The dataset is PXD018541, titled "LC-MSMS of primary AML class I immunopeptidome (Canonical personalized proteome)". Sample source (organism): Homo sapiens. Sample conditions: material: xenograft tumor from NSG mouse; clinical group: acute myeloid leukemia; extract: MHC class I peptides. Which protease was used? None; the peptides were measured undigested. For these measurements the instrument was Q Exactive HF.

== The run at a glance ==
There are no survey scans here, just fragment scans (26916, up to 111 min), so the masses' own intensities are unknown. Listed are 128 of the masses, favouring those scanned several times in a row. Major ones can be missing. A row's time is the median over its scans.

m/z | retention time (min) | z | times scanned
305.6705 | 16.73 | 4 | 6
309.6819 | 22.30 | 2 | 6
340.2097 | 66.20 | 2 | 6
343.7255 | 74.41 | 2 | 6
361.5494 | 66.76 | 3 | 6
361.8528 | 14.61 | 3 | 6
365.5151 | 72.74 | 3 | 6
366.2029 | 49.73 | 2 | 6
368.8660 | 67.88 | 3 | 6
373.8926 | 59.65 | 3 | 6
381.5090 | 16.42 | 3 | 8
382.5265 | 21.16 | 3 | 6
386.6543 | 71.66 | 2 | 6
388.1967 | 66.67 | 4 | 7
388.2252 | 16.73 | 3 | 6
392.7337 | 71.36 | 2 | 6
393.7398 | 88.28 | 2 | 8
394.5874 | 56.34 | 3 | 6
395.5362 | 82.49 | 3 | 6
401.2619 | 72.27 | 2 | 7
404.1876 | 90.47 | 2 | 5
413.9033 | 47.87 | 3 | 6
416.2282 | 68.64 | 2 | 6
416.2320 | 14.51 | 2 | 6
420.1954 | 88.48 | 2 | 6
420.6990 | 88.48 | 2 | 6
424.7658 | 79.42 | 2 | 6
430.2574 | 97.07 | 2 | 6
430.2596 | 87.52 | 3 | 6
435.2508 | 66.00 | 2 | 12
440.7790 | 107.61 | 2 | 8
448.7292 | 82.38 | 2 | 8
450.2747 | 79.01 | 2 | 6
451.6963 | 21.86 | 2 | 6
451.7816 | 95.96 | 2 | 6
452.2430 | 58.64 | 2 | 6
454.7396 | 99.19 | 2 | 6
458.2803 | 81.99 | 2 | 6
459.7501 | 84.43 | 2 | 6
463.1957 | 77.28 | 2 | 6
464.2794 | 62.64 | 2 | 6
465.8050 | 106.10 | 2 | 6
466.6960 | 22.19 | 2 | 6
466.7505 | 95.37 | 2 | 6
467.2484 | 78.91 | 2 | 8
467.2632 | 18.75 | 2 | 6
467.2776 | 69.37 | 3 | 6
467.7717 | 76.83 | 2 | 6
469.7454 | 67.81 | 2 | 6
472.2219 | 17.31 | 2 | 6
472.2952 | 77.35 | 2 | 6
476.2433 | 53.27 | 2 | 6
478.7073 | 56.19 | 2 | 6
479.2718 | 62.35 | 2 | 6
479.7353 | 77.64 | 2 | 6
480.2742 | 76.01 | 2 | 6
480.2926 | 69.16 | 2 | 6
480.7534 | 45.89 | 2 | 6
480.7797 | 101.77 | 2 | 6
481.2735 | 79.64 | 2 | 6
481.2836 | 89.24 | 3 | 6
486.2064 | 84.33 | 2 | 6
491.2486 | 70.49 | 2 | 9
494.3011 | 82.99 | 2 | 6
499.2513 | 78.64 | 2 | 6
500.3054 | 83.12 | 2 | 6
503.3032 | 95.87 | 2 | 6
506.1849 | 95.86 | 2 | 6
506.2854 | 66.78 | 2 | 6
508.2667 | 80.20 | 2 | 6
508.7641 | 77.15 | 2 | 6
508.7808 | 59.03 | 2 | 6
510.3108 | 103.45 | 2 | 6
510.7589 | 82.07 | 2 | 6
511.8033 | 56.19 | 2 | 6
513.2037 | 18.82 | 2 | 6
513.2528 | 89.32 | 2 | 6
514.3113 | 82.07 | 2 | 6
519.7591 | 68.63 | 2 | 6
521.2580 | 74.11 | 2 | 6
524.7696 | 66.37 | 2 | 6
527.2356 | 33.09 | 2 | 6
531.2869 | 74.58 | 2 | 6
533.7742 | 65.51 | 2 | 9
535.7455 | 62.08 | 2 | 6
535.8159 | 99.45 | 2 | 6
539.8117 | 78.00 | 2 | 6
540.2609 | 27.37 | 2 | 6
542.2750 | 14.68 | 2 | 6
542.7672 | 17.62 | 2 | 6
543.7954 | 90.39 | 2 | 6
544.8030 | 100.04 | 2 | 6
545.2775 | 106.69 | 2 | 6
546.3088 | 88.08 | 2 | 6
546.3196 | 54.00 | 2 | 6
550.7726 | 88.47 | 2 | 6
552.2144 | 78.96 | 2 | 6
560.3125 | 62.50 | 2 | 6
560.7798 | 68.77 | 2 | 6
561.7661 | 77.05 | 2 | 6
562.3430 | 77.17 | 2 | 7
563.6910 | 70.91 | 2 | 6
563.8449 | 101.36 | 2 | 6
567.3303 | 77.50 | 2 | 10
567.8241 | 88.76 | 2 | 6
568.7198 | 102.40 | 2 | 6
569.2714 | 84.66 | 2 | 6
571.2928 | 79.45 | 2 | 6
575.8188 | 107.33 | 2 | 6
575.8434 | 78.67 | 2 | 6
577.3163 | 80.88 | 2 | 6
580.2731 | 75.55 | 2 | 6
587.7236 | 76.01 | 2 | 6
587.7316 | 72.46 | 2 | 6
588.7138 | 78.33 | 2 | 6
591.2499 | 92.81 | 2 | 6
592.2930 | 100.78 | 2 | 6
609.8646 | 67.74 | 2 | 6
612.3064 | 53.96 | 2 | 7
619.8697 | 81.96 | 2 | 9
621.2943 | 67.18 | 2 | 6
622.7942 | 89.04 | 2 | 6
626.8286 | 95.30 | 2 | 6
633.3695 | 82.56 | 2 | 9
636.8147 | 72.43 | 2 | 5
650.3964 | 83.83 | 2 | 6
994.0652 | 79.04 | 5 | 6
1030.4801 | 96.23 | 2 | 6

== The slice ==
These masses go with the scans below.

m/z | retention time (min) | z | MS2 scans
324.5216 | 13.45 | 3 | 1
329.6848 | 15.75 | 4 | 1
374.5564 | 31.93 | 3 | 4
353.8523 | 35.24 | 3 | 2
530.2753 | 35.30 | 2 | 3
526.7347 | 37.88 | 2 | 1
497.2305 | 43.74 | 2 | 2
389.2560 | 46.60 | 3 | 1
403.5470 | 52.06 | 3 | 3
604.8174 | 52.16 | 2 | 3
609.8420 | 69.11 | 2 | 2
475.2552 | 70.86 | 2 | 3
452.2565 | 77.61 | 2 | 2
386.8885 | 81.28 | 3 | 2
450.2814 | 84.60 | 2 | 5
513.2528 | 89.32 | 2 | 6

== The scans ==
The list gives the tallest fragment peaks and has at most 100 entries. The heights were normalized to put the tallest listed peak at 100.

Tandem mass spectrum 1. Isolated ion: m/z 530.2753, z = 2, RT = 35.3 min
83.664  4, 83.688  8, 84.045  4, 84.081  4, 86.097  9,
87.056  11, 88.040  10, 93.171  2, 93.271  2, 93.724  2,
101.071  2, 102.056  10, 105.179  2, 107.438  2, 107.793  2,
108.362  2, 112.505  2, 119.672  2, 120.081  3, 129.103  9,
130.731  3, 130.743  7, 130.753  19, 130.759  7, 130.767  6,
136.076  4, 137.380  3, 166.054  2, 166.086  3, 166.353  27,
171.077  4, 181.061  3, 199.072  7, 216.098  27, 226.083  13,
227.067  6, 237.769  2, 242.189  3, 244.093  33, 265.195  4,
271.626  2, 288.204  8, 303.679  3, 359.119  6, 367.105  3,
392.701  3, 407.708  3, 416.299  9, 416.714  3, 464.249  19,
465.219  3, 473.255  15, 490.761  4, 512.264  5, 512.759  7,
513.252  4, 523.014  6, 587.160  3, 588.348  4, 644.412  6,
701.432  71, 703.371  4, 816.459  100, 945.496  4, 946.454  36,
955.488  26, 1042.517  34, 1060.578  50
Fragment annotation: y2 +RI 288.204, y3 +K 416.299, y4(2+) +I 265.195, y5 +D 644.412, y6 +G 701.432, y7 +D 816.459, y8 +E 945.496, y8(2+) 473.255, b2 +NE 244.093, b3 +D 359.119, y8-H2O(2+) 464.249, b2-H2O 226.083, b2-NH3 227.067, a1 87.056, a2 216.098, IK internal 242.189, immonium E-H2O 84.045, immonium K-NH3 84.081, immonium L/I 86.097, immonium D 88.040, immonium E 102.056
Matches:
1. NEDGDIKRI [99%]

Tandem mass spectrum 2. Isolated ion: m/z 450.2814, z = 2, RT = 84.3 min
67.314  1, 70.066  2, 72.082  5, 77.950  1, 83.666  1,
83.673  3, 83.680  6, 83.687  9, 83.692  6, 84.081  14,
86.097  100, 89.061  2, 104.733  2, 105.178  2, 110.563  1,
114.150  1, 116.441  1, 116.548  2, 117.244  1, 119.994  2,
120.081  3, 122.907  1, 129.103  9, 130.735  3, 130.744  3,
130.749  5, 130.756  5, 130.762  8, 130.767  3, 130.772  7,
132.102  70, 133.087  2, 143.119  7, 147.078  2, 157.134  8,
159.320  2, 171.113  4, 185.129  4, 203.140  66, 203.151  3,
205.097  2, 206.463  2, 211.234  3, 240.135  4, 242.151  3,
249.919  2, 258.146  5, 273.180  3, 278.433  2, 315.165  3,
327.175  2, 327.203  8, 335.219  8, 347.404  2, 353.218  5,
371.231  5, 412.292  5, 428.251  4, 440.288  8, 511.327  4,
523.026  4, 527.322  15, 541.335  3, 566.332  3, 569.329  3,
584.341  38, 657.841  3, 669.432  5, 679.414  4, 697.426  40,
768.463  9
Fragment annotation: y1 +L 132.102, y2 +A 203.140, b2 +KE 258.146, b3 +L 371.231, b4 +G 428.251, b5 +V 527.322, b6 +G 584.341, b7 +I 697.426, b8 +A 768.463, y2-H2O 185.129, b2-H2O 240.135, b3-H2O 353.218, b6-H2O 566.332, b7-H2O 679.414, a7 669.432, LG-CO internal 143.119, LG internal 171.113, GIA internal 242.151, LGVG internal 327.203, immonium V 72.082, immonium K-NH3 84.081, immonium L/I 86.097
Matches:
1. KELGVGIAL [99%]

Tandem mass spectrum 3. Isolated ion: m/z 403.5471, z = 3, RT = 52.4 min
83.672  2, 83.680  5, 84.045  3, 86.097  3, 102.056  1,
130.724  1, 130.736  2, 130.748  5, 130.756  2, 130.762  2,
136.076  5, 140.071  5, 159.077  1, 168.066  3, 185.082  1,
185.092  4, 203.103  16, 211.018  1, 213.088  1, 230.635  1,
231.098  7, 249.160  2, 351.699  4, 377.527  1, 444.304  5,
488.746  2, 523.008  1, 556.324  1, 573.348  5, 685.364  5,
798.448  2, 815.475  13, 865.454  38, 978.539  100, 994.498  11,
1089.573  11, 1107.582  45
Fragment annotation: y3 +RRI 444.304, y4 +E 573.348, y5(2+) +E 351.699, y6 +L 815.475, y7 +Y 978.539, y8 +E 1107.582, b2 +TE 231.098, y4-NH3 556.324, y5-NH3 685.364, y6-NH3 798.448, y8-H2O 1089.573, b2-H2O 213.088, a2 203.103, immonium E-H2O 84.045, immonium L/I 86.097, immonium E 102.056, immonium Y 136.076
Matches:
1. TEYLEERRI [99%]

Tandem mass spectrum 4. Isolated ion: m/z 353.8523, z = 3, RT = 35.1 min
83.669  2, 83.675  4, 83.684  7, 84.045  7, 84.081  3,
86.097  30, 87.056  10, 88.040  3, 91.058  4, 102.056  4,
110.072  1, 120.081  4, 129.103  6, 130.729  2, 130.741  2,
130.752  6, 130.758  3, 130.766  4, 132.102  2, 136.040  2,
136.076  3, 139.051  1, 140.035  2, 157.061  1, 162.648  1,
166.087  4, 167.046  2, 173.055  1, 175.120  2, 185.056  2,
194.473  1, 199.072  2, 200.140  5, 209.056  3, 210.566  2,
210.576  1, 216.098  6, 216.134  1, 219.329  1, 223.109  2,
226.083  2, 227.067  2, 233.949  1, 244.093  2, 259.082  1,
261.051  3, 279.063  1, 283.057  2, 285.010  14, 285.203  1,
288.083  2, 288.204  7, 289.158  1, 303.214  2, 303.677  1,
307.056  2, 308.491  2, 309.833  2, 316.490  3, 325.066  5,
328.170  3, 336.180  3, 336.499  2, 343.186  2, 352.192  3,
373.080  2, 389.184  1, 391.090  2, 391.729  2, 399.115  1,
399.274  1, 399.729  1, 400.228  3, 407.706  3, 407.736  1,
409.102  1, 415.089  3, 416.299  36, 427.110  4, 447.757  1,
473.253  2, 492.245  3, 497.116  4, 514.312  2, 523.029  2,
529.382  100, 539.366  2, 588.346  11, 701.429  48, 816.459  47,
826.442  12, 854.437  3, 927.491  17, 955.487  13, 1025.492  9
Same neutral mass as scan 1, at another charge and at about the same time. Shared peaks include that scan's b2, y2, y3, y6, y7 and y8(2+).
Fragment annotation: y1 +I 132.102, y2 +R 288.204, y3 +K 416.299, y4 +I 529.382, y6 +GD 701.429, y7 +D 816.459, y8(2+) +E 473.253, b2 +NE 244.093, y3-NH3 399.274, y3-NH3(2+) 200.140, y7-H2O(2+) 399.729, y8-H2O 927.491, b2-H2O 226.083, b2-NH3 227.067, b4-NH3 399.115, a1 87.056, a2 216.098, DG internal 173.055, KR internal 285.203, DGD internal 288.083, immonium E-H2O 84.045, immonium K-NH3 84.081, immonium L/I 86.097, immonium D 88.040, immonium E 102.056
Matches:
1. NEDGDIKRI [99%]

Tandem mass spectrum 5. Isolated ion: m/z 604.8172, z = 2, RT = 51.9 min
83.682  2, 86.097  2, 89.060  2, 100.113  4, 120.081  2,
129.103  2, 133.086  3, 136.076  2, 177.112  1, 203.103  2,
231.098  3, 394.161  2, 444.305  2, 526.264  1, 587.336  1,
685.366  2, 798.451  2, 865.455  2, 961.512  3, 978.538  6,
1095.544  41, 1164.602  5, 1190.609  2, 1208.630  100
Same neutral mass as scan 3, at another charge. The peaks in common include scan 3's b2, y3 and y7.
Fragment annotation: y3 +RRI 444.305, y7 978.538, b2 +TE 231.098, b3 +Y 394.161, y5-NH3 685.366, y6-NH3 798.451, y7-NH3 961.512, a2 203.103, parent 1208.630, immonium L/I 86.097, immonium Y 136.076
Matches:
1. TEYLEERRI [90%]

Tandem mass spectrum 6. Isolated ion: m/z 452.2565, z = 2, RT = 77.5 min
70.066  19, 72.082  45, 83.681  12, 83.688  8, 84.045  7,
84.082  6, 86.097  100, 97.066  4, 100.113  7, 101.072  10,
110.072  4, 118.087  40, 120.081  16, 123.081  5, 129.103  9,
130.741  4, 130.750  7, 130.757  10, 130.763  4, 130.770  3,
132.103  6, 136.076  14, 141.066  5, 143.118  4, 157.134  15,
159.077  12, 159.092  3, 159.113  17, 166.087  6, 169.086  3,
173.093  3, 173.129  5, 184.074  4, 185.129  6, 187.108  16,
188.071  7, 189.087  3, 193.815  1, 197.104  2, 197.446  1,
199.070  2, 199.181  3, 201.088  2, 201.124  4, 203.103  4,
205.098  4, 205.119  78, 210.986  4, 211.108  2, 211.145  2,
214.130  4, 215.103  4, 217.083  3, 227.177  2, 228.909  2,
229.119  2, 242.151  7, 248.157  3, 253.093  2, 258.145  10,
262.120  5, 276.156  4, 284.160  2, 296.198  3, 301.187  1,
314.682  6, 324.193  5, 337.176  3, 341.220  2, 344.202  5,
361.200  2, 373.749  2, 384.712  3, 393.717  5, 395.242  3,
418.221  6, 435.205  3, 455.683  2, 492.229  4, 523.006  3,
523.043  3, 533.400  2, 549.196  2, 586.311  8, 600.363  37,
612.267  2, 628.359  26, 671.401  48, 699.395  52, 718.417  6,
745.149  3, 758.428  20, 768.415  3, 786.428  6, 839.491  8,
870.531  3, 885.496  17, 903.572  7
Fragment annotation: y1 +V 118.087, y2 +S 205.119, y3 +A 276.156, b2 +GR 214.130, b3 +F 361.200, b4 +G 418.221, b6 +PL 628.359, b6(2+) 314.682, b7 +A 699.395, b8 +S 786.428, b8(2+) 393.717, y2-H2O 187.108, y3-H2O 258.145, b2-NH3 197.104, b8-H2O 768.415, b8-H2O(2+) 384.712, a6 600.363, a7 671.401, a8 758.428, AS-H2O internal 141.066, LA-CO internal 157.134, AS internal 159.077, LA internal 185.129, FG internal 205.098, PL internal 211.145, immonium P 70.066, immonium V 72.082, immonium L/I 86.097, immonium F 120.081
Matches:
1. GRFGPLASV [99%]

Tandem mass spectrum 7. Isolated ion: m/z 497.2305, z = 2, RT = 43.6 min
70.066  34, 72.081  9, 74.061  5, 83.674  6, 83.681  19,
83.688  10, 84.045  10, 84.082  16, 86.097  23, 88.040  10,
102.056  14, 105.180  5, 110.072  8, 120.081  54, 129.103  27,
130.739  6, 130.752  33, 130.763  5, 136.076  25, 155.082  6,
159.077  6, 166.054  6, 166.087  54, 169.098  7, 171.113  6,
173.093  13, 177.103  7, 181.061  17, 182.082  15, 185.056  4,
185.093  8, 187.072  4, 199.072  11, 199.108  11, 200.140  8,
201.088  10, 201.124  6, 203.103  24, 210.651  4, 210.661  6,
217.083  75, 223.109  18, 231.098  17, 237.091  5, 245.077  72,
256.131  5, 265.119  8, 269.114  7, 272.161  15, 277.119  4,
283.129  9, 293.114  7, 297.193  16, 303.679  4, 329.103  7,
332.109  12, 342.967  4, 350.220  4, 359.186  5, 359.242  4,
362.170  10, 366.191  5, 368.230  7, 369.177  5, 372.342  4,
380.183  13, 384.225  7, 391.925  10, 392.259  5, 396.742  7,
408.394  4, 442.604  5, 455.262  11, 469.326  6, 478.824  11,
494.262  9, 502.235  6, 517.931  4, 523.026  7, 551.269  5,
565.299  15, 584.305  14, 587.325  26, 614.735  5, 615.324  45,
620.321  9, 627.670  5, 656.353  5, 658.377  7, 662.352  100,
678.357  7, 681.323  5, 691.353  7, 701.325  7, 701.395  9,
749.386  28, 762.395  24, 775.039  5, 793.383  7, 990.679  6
Fragment annotation: y1 +F 166.087, y4 +KAE 494.262, y5 +A 565.299, y6 +P 662.352, y7 +S 749.386, b2 +DE 245.077, b3 +S 332.109, y2-H2O 277.119, y7-H2O(2+) 366.191, b7-H2O 681.323, a1 88.040, a2 217.083, SPA internal 256.131, PAK internal 297.193, PAKA internal 368.230, SPAK internal 384.225, immonium P 70.066, immonium E-H2O 84.045, immonium K-NH3 84.082, immonium E 102.056, immonium F 120.081
Matches:
1. DESPAKAEF [99%]

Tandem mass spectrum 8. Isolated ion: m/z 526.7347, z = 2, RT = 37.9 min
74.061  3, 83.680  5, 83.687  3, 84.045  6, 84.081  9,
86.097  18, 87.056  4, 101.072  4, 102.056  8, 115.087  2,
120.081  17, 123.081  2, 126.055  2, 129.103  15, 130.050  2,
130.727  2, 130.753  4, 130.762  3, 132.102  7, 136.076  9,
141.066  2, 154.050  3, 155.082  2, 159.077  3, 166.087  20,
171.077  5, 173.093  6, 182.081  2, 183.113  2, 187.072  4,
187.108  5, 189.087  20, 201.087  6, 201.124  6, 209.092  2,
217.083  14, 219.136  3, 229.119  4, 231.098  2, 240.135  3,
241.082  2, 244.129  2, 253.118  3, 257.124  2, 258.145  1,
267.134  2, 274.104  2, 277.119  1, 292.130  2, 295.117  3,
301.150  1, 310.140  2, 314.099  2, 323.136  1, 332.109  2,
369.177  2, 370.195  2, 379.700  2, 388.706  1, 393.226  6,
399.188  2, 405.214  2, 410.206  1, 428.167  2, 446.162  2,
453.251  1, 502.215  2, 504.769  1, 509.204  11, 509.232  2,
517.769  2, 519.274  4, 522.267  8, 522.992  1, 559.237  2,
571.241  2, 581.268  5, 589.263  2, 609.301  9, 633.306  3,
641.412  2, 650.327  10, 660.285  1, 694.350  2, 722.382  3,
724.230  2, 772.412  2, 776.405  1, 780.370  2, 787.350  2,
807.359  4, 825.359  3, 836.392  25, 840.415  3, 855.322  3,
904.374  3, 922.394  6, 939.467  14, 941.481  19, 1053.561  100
Fragment annotation: y1 +F 166.087, y3 +AR 393.226, y4 +E 522.267, y5 +Q 650.327, y7 +GE 836.392, b2 +SE 217.083, b3 +G 274.104, y5-NH3 633.306, a2 189.087, immonium E-H2O 84.045, immonium Q 101.072, immonium E 102.056, immonium F 120.081
Matches:
1. SEGEQEARF [99%]

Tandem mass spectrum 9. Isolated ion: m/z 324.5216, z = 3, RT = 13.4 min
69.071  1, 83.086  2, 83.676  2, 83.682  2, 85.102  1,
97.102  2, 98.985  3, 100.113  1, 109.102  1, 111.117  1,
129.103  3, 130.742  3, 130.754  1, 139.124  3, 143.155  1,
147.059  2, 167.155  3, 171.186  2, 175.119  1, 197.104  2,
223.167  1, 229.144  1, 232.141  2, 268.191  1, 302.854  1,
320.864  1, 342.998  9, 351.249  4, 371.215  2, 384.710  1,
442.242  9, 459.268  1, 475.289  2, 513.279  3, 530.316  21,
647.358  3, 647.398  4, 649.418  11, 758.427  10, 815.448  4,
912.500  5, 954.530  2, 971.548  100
Fragment annotation: y1 +R 175.119, y2 +G 232.141, y5 +AAR 530.316, y7 +LD 758.427, b4 442.242, b5 +A 513.279, y3-NH3 371.215, b2-NH3 197.104, parent 971.548
Matches:
1. GRLDAARGR [99%]

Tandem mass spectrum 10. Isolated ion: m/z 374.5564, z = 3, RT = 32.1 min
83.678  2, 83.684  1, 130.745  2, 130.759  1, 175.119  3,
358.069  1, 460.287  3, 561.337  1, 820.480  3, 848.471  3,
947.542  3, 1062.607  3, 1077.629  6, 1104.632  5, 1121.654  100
Fragment annotation: y1 +R 175.119, b3 +RRF 460.287, b4 +T 561.337, b7 +TSV 848.471, b8 +V 947.542, a7 820.480, parent 1121.654
Matches:
1. RRFTTSVVR [90%]

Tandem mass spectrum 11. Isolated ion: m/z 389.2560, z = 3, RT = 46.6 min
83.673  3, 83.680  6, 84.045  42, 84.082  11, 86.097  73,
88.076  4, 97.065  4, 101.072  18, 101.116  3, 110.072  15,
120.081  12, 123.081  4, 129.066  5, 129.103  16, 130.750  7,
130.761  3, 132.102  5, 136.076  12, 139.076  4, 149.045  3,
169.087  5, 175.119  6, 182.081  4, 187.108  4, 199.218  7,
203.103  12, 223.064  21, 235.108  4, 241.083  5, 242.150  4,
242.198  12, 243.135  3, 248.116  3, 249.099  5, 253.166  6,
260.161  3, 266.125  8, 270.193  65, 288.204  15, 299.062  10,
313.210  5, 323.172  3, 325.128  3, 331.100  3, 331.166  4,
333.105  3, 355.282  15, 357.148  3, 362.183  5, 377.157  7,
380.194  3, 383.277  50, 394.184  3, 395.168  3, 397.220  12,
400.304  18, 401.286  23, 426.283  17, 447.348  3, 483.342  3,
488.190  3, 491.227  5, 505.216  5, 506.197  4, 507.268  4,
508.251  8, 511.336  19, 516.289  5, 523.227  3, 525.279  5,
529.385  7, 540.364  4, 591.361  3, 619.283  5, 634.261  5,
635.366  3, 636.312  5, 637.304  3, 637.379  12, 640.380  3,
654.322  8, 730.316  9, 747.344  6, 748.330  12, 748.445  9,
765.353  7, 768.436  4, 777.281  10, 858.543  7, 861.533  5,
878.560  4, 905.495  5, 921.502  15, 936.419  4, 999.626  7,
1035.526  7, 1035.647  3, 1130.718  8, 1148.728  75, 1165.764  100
Fragment annotation: y1 +R 175.119, y2 +L 288.204, y3 +I 401.286, y4 +K 529.385, b2 +IR 270.193, b4 +VG 426.283, b6 +PN 637.379, b8 +KI 878.560, y9-NH3 1035.647, b2-NH3 253.166, b7-NH3 748.445, b8-NH3 861.533, a2 242.198, immonium K-NH3 84.082, immonium L/I 86.097
Matches:
1. IRVGPNKILR [99%]
Probable second peptide in the scan: RLLQEQHQL, 3+, precursor 388.89. Ions: y1 132.102, y2 260.161, b3 383.277, y3 397.220, b4 511.336, y4 525.279, b5 640.380, y5 654.322, b6 768.436, b7 905.495

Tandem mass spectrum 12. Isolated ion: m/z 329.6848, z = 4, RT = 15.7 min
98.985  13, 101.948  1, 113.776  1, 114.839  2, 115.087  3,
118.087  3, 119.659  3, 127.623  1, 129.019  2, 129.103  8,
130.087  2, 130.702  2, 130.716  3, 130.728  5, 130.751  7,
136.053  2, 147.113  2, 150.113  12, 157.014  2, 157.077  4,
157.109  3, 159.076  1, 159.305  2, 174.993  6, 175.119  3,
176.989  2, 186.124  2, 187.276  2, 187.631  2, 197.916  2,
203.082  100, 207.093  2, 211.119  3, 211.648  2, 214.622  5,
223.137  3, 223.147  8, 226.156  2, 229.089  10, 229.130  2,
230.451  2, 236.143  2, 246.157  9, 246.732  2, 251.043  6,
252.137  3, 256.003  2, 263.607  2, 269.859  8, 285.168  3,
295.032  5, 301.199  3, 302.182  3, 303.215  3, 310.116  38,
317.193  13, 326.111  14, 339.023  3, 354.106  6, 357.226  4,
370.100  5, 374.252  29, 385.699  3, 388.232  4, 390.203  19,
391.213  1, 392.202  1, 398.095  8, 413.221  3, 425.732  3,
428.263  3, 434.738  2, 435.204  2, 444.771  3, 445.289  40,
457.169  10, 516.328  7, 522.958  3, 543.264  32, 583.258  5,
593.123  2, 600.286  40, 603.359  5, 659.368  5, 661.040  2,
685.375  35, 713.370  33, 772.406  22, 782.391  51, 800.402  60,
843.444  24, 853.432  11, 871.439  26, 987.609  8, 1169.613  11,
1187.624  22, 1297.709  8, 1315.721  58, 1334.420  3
Fragment annotation: y1 +K 147.113, y2 +R 303.215, y3 +A 374.252, y3(2+) 187.631, y4 +A 445.289, y4(2+) 223.147, y5 +A 516.328, y6 +S 603.359, y6(2+) 302.182, b2(2+) +RR 157.109, b3(2+) +D 214.622, b4 +D 543.264, b5 +G 600.286, b6 +L 713.370, b7 +S 800.402, b8 +A 871.439, b11 +AAR 1169.613, y1-H2O 129.103, y1-NH3 130.087, y3-NH3 357.226, y4-NH3 428.263, b5-NH3 583.258, b7-H2O 782.391, b8-H2O 853.432, a6 685.375, a7 772.406, a8 843.444, parent 1315.721
Matches:
1. RRDDGLSAAARK [99%]

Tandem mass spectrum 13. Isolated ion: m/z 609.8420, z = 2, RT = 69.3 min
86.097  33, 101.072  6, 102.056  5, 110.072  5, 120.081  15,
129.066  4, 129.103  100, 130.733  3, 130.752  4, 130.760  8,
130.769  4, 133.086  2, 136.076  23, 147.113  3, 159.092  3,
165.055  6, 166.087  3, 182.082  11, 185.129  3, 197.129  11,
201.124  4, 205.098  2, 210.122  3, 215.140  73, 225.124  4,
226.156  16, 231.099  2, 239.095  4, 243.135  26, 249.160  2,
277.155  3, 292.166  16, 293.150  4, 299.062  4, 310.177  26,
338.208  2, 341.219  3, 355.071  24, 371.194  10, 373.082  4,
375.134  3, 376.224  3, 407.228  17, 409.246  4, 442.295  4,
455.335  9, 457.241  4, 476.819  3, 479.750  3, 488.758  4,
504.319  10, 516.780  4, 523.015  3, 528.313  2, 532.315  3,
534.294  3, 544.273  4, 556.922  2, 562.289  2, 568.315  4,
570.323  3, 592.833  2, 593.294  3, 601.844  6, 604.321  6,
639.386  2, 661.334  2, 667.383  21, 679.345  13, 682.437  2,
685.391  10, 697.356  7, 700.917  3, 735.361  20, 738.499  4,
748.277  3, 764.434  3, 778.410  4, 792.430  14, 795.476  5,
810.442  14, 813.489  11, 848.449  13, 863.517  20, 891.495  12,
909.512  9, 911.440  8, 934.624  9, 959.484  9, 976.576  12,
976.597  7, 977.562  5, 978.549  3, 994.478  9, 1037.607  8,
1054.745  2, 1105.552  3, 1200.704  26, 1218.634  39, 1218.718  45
Fragment annotation: y1 +Y 182.082, y2 +K 310.177, y3 +V 409.246, y5 +YI 685.391, y6 +K 813.489, b2 +EI 243.135, b4 +YK 534.294, b5 +Y 697.356, b6 +I 810.442, b7 +V 909.512, b8 +K 1037.607, y2-H2O 292.166, y2-NH3 293.150, y4-H2O 504.319, b2-H2O 225.124, b5-H2O 679.345, b6-H2O 792.430, b7-H2O 891.495, a1 102.056, a2 215.140, YIV internal 376.224, IYKY internal 568.315, immonium L/I 86.097, immonium Y 136.076
Matches:
1. EIYKYIVKY [99%]

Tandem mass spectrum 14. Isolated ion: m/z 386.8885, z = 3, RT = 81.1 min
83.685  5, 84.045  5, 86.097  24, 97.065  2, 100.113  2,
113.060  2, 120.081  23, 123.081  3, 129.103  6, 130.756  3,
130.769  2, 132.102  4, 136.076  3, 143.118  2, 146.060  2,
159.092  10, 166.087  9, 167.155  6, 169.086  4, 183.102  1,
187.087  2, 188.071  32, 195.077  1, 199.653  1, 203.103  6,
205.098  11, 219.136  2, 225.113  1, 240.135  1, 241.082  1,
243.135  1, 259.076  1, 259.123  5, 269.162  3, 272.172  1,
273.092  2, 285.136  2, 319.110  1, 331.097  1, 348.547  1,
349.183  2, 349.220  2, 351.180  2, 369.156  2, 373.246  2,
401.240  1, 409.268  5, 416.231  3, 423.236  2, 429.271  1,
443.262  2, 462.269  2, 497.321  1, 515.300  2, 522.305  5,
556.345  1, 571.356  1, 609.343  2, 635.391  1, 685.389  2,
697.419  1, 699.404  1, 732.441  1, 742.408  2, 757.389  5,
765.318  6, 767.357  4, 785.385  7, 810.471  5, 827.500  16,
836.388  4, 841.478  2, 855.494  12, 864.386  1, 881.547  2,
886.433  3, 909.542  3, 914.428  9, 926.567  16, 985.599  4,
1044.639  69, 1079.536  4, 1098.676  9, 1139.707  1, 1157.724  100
Fragment annotation: y1 +W 205.098, b4 443.262, b5 +I 556.345, b6 +E 685.389, b7 +G 742.408, b8 +I 855.494, y1-H2O 187.087, b2-H2O 240.135, a8 827.500, immonium E-H2O 84.045, immonium L/I 86.097, immonium W 159.092
Matches:
1. KEGKIEGIVW [90%]

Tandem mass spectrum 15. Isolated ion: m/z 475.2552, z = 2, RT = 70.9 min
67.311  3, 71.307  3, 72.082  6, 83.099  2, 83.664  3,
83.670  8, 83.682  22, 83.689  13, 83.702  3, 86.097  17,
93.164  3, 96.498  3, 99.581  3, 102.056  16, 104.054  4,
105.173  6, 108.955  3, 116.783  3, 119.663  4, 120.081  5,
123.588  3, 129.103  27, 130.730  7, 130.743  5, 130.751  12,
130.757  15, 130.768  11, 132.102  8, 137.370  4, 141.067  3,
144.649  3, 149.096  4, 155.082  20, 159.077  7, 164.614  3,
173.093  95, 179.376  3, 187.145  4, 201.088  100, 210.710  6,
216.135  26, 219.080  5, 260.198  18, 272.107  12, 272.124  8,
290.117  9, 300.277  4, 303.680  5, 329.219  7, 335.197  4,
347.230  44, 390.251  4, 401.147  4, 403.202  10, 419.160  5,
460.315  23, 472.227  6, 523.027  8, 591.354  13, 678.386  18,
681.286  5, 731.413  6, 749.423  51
Fragment annotation: y1 +L 132.102, y2 +K 260.198, y3 +S 347.230, y4 +I 460.315, y5 +M 591.354, y6 +S 678.386, y7 +A 749.423, b2 +AE 201.088, b3 +A 272.124, y3-H2O 329.219, y7-H2O 731.413, a2 173.093, AS-H2O internal 141.067, AS internal 159.077, SK internal 216.135, SM internal 219.080, ASM-H2O internal 272.107, ASM internal 290.117, ASMI internal 403.202, EASM internal 419.160, immonium L/I 86.097, immonium E 102.056, immonium M 104.054
Matches:
1. AEASMISKL [99%]

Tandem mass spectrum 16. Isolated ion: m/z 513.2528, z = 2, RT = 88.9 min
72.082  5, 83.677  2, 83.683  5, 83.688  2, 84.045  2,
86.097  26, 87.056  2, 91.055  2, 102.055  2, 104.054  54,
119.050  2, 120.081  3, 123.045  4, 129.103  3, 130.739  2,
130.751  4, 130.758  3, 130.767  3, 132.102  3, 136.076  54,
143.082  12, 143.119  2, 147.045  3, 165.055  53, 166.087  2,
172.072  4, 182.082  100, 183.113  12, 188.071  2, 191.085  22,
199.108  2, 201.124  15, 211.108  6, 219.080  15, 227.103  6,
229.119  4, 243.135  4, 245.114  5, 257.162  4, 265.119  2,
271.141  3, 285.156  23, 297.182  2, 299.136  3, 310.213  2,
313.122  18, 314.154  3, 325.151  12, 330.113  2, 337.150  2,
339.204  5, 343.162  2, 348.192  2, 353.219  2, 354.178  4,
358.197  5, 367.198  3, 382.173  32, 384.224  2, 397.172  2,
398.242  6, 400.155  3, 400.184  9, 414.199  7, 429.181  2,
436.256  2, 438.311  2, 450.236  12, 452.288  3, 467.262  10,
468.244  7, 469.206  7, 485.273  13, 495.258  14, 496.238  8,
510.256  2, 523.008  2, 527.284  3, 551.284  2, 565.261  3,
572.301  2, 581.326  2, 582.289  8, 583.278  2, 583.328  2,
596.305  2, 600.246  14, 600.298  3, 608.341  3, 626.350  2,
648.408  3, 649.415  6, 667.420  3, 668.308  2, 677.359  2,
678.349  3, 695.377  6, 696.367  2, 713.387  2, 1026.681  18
Fragment annotation: y1 +Y 182.082, y2 +M 313.122, y3 +S 400.155, b2 +EV 229.119, b3 +N 343.162, b4 +G 400.184, b6 +LI 626.350, b7 +S 713.387, b2-H2O 211.108, b3-H2O 325.151, b4-H2O 382.173, b5-H2O 495.258, b5-NH3 496.238, b6-H2O 608.341, b7-H2O 695.377, a1 102.055, a2 201.124, NG internal 172.072, SM-CO internal 191.085, SM internal 219.080, VNG internal 271.141, NGL internal 285.156, VNGL internal 384.224, NGLI internal 398.242, immonium V 72.082, immonium E-H2O 84.045, immonium L/I 86.097, immonium N 87.056, immonium M 104.054, immonium Y 136.076
Matches:
1. EVNGLISMY [99%]

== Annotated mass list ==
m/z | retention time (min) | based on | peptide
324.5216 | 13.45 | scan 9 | GRLDAARGR
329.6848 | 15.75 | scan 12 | RRDDGLSAAARK
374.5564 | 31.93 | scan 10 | RRFTTSVVR
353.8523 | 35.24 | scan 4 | NEDGDIKRI
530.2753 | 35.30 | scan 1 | NEDGDIKRI
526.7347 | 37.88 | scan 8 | SEGEQEARF
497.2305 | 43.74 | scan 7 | DESPAKAEF
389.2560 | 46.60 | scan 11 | IRVGPNKILR
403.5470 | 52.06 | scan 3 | TEYLEERRI
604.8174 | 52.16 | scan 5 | TEYLEERRI
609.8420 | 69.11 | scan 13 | EIYKYIVKY
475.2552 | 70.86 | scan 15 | AEASMISKL
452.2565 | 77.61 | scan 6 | GRFGPLASV
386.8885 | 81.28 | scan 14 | KEGKIEGIVW
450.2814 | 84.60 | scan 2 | KELGVGIAL
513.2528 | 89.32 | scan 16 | EVNGLISMY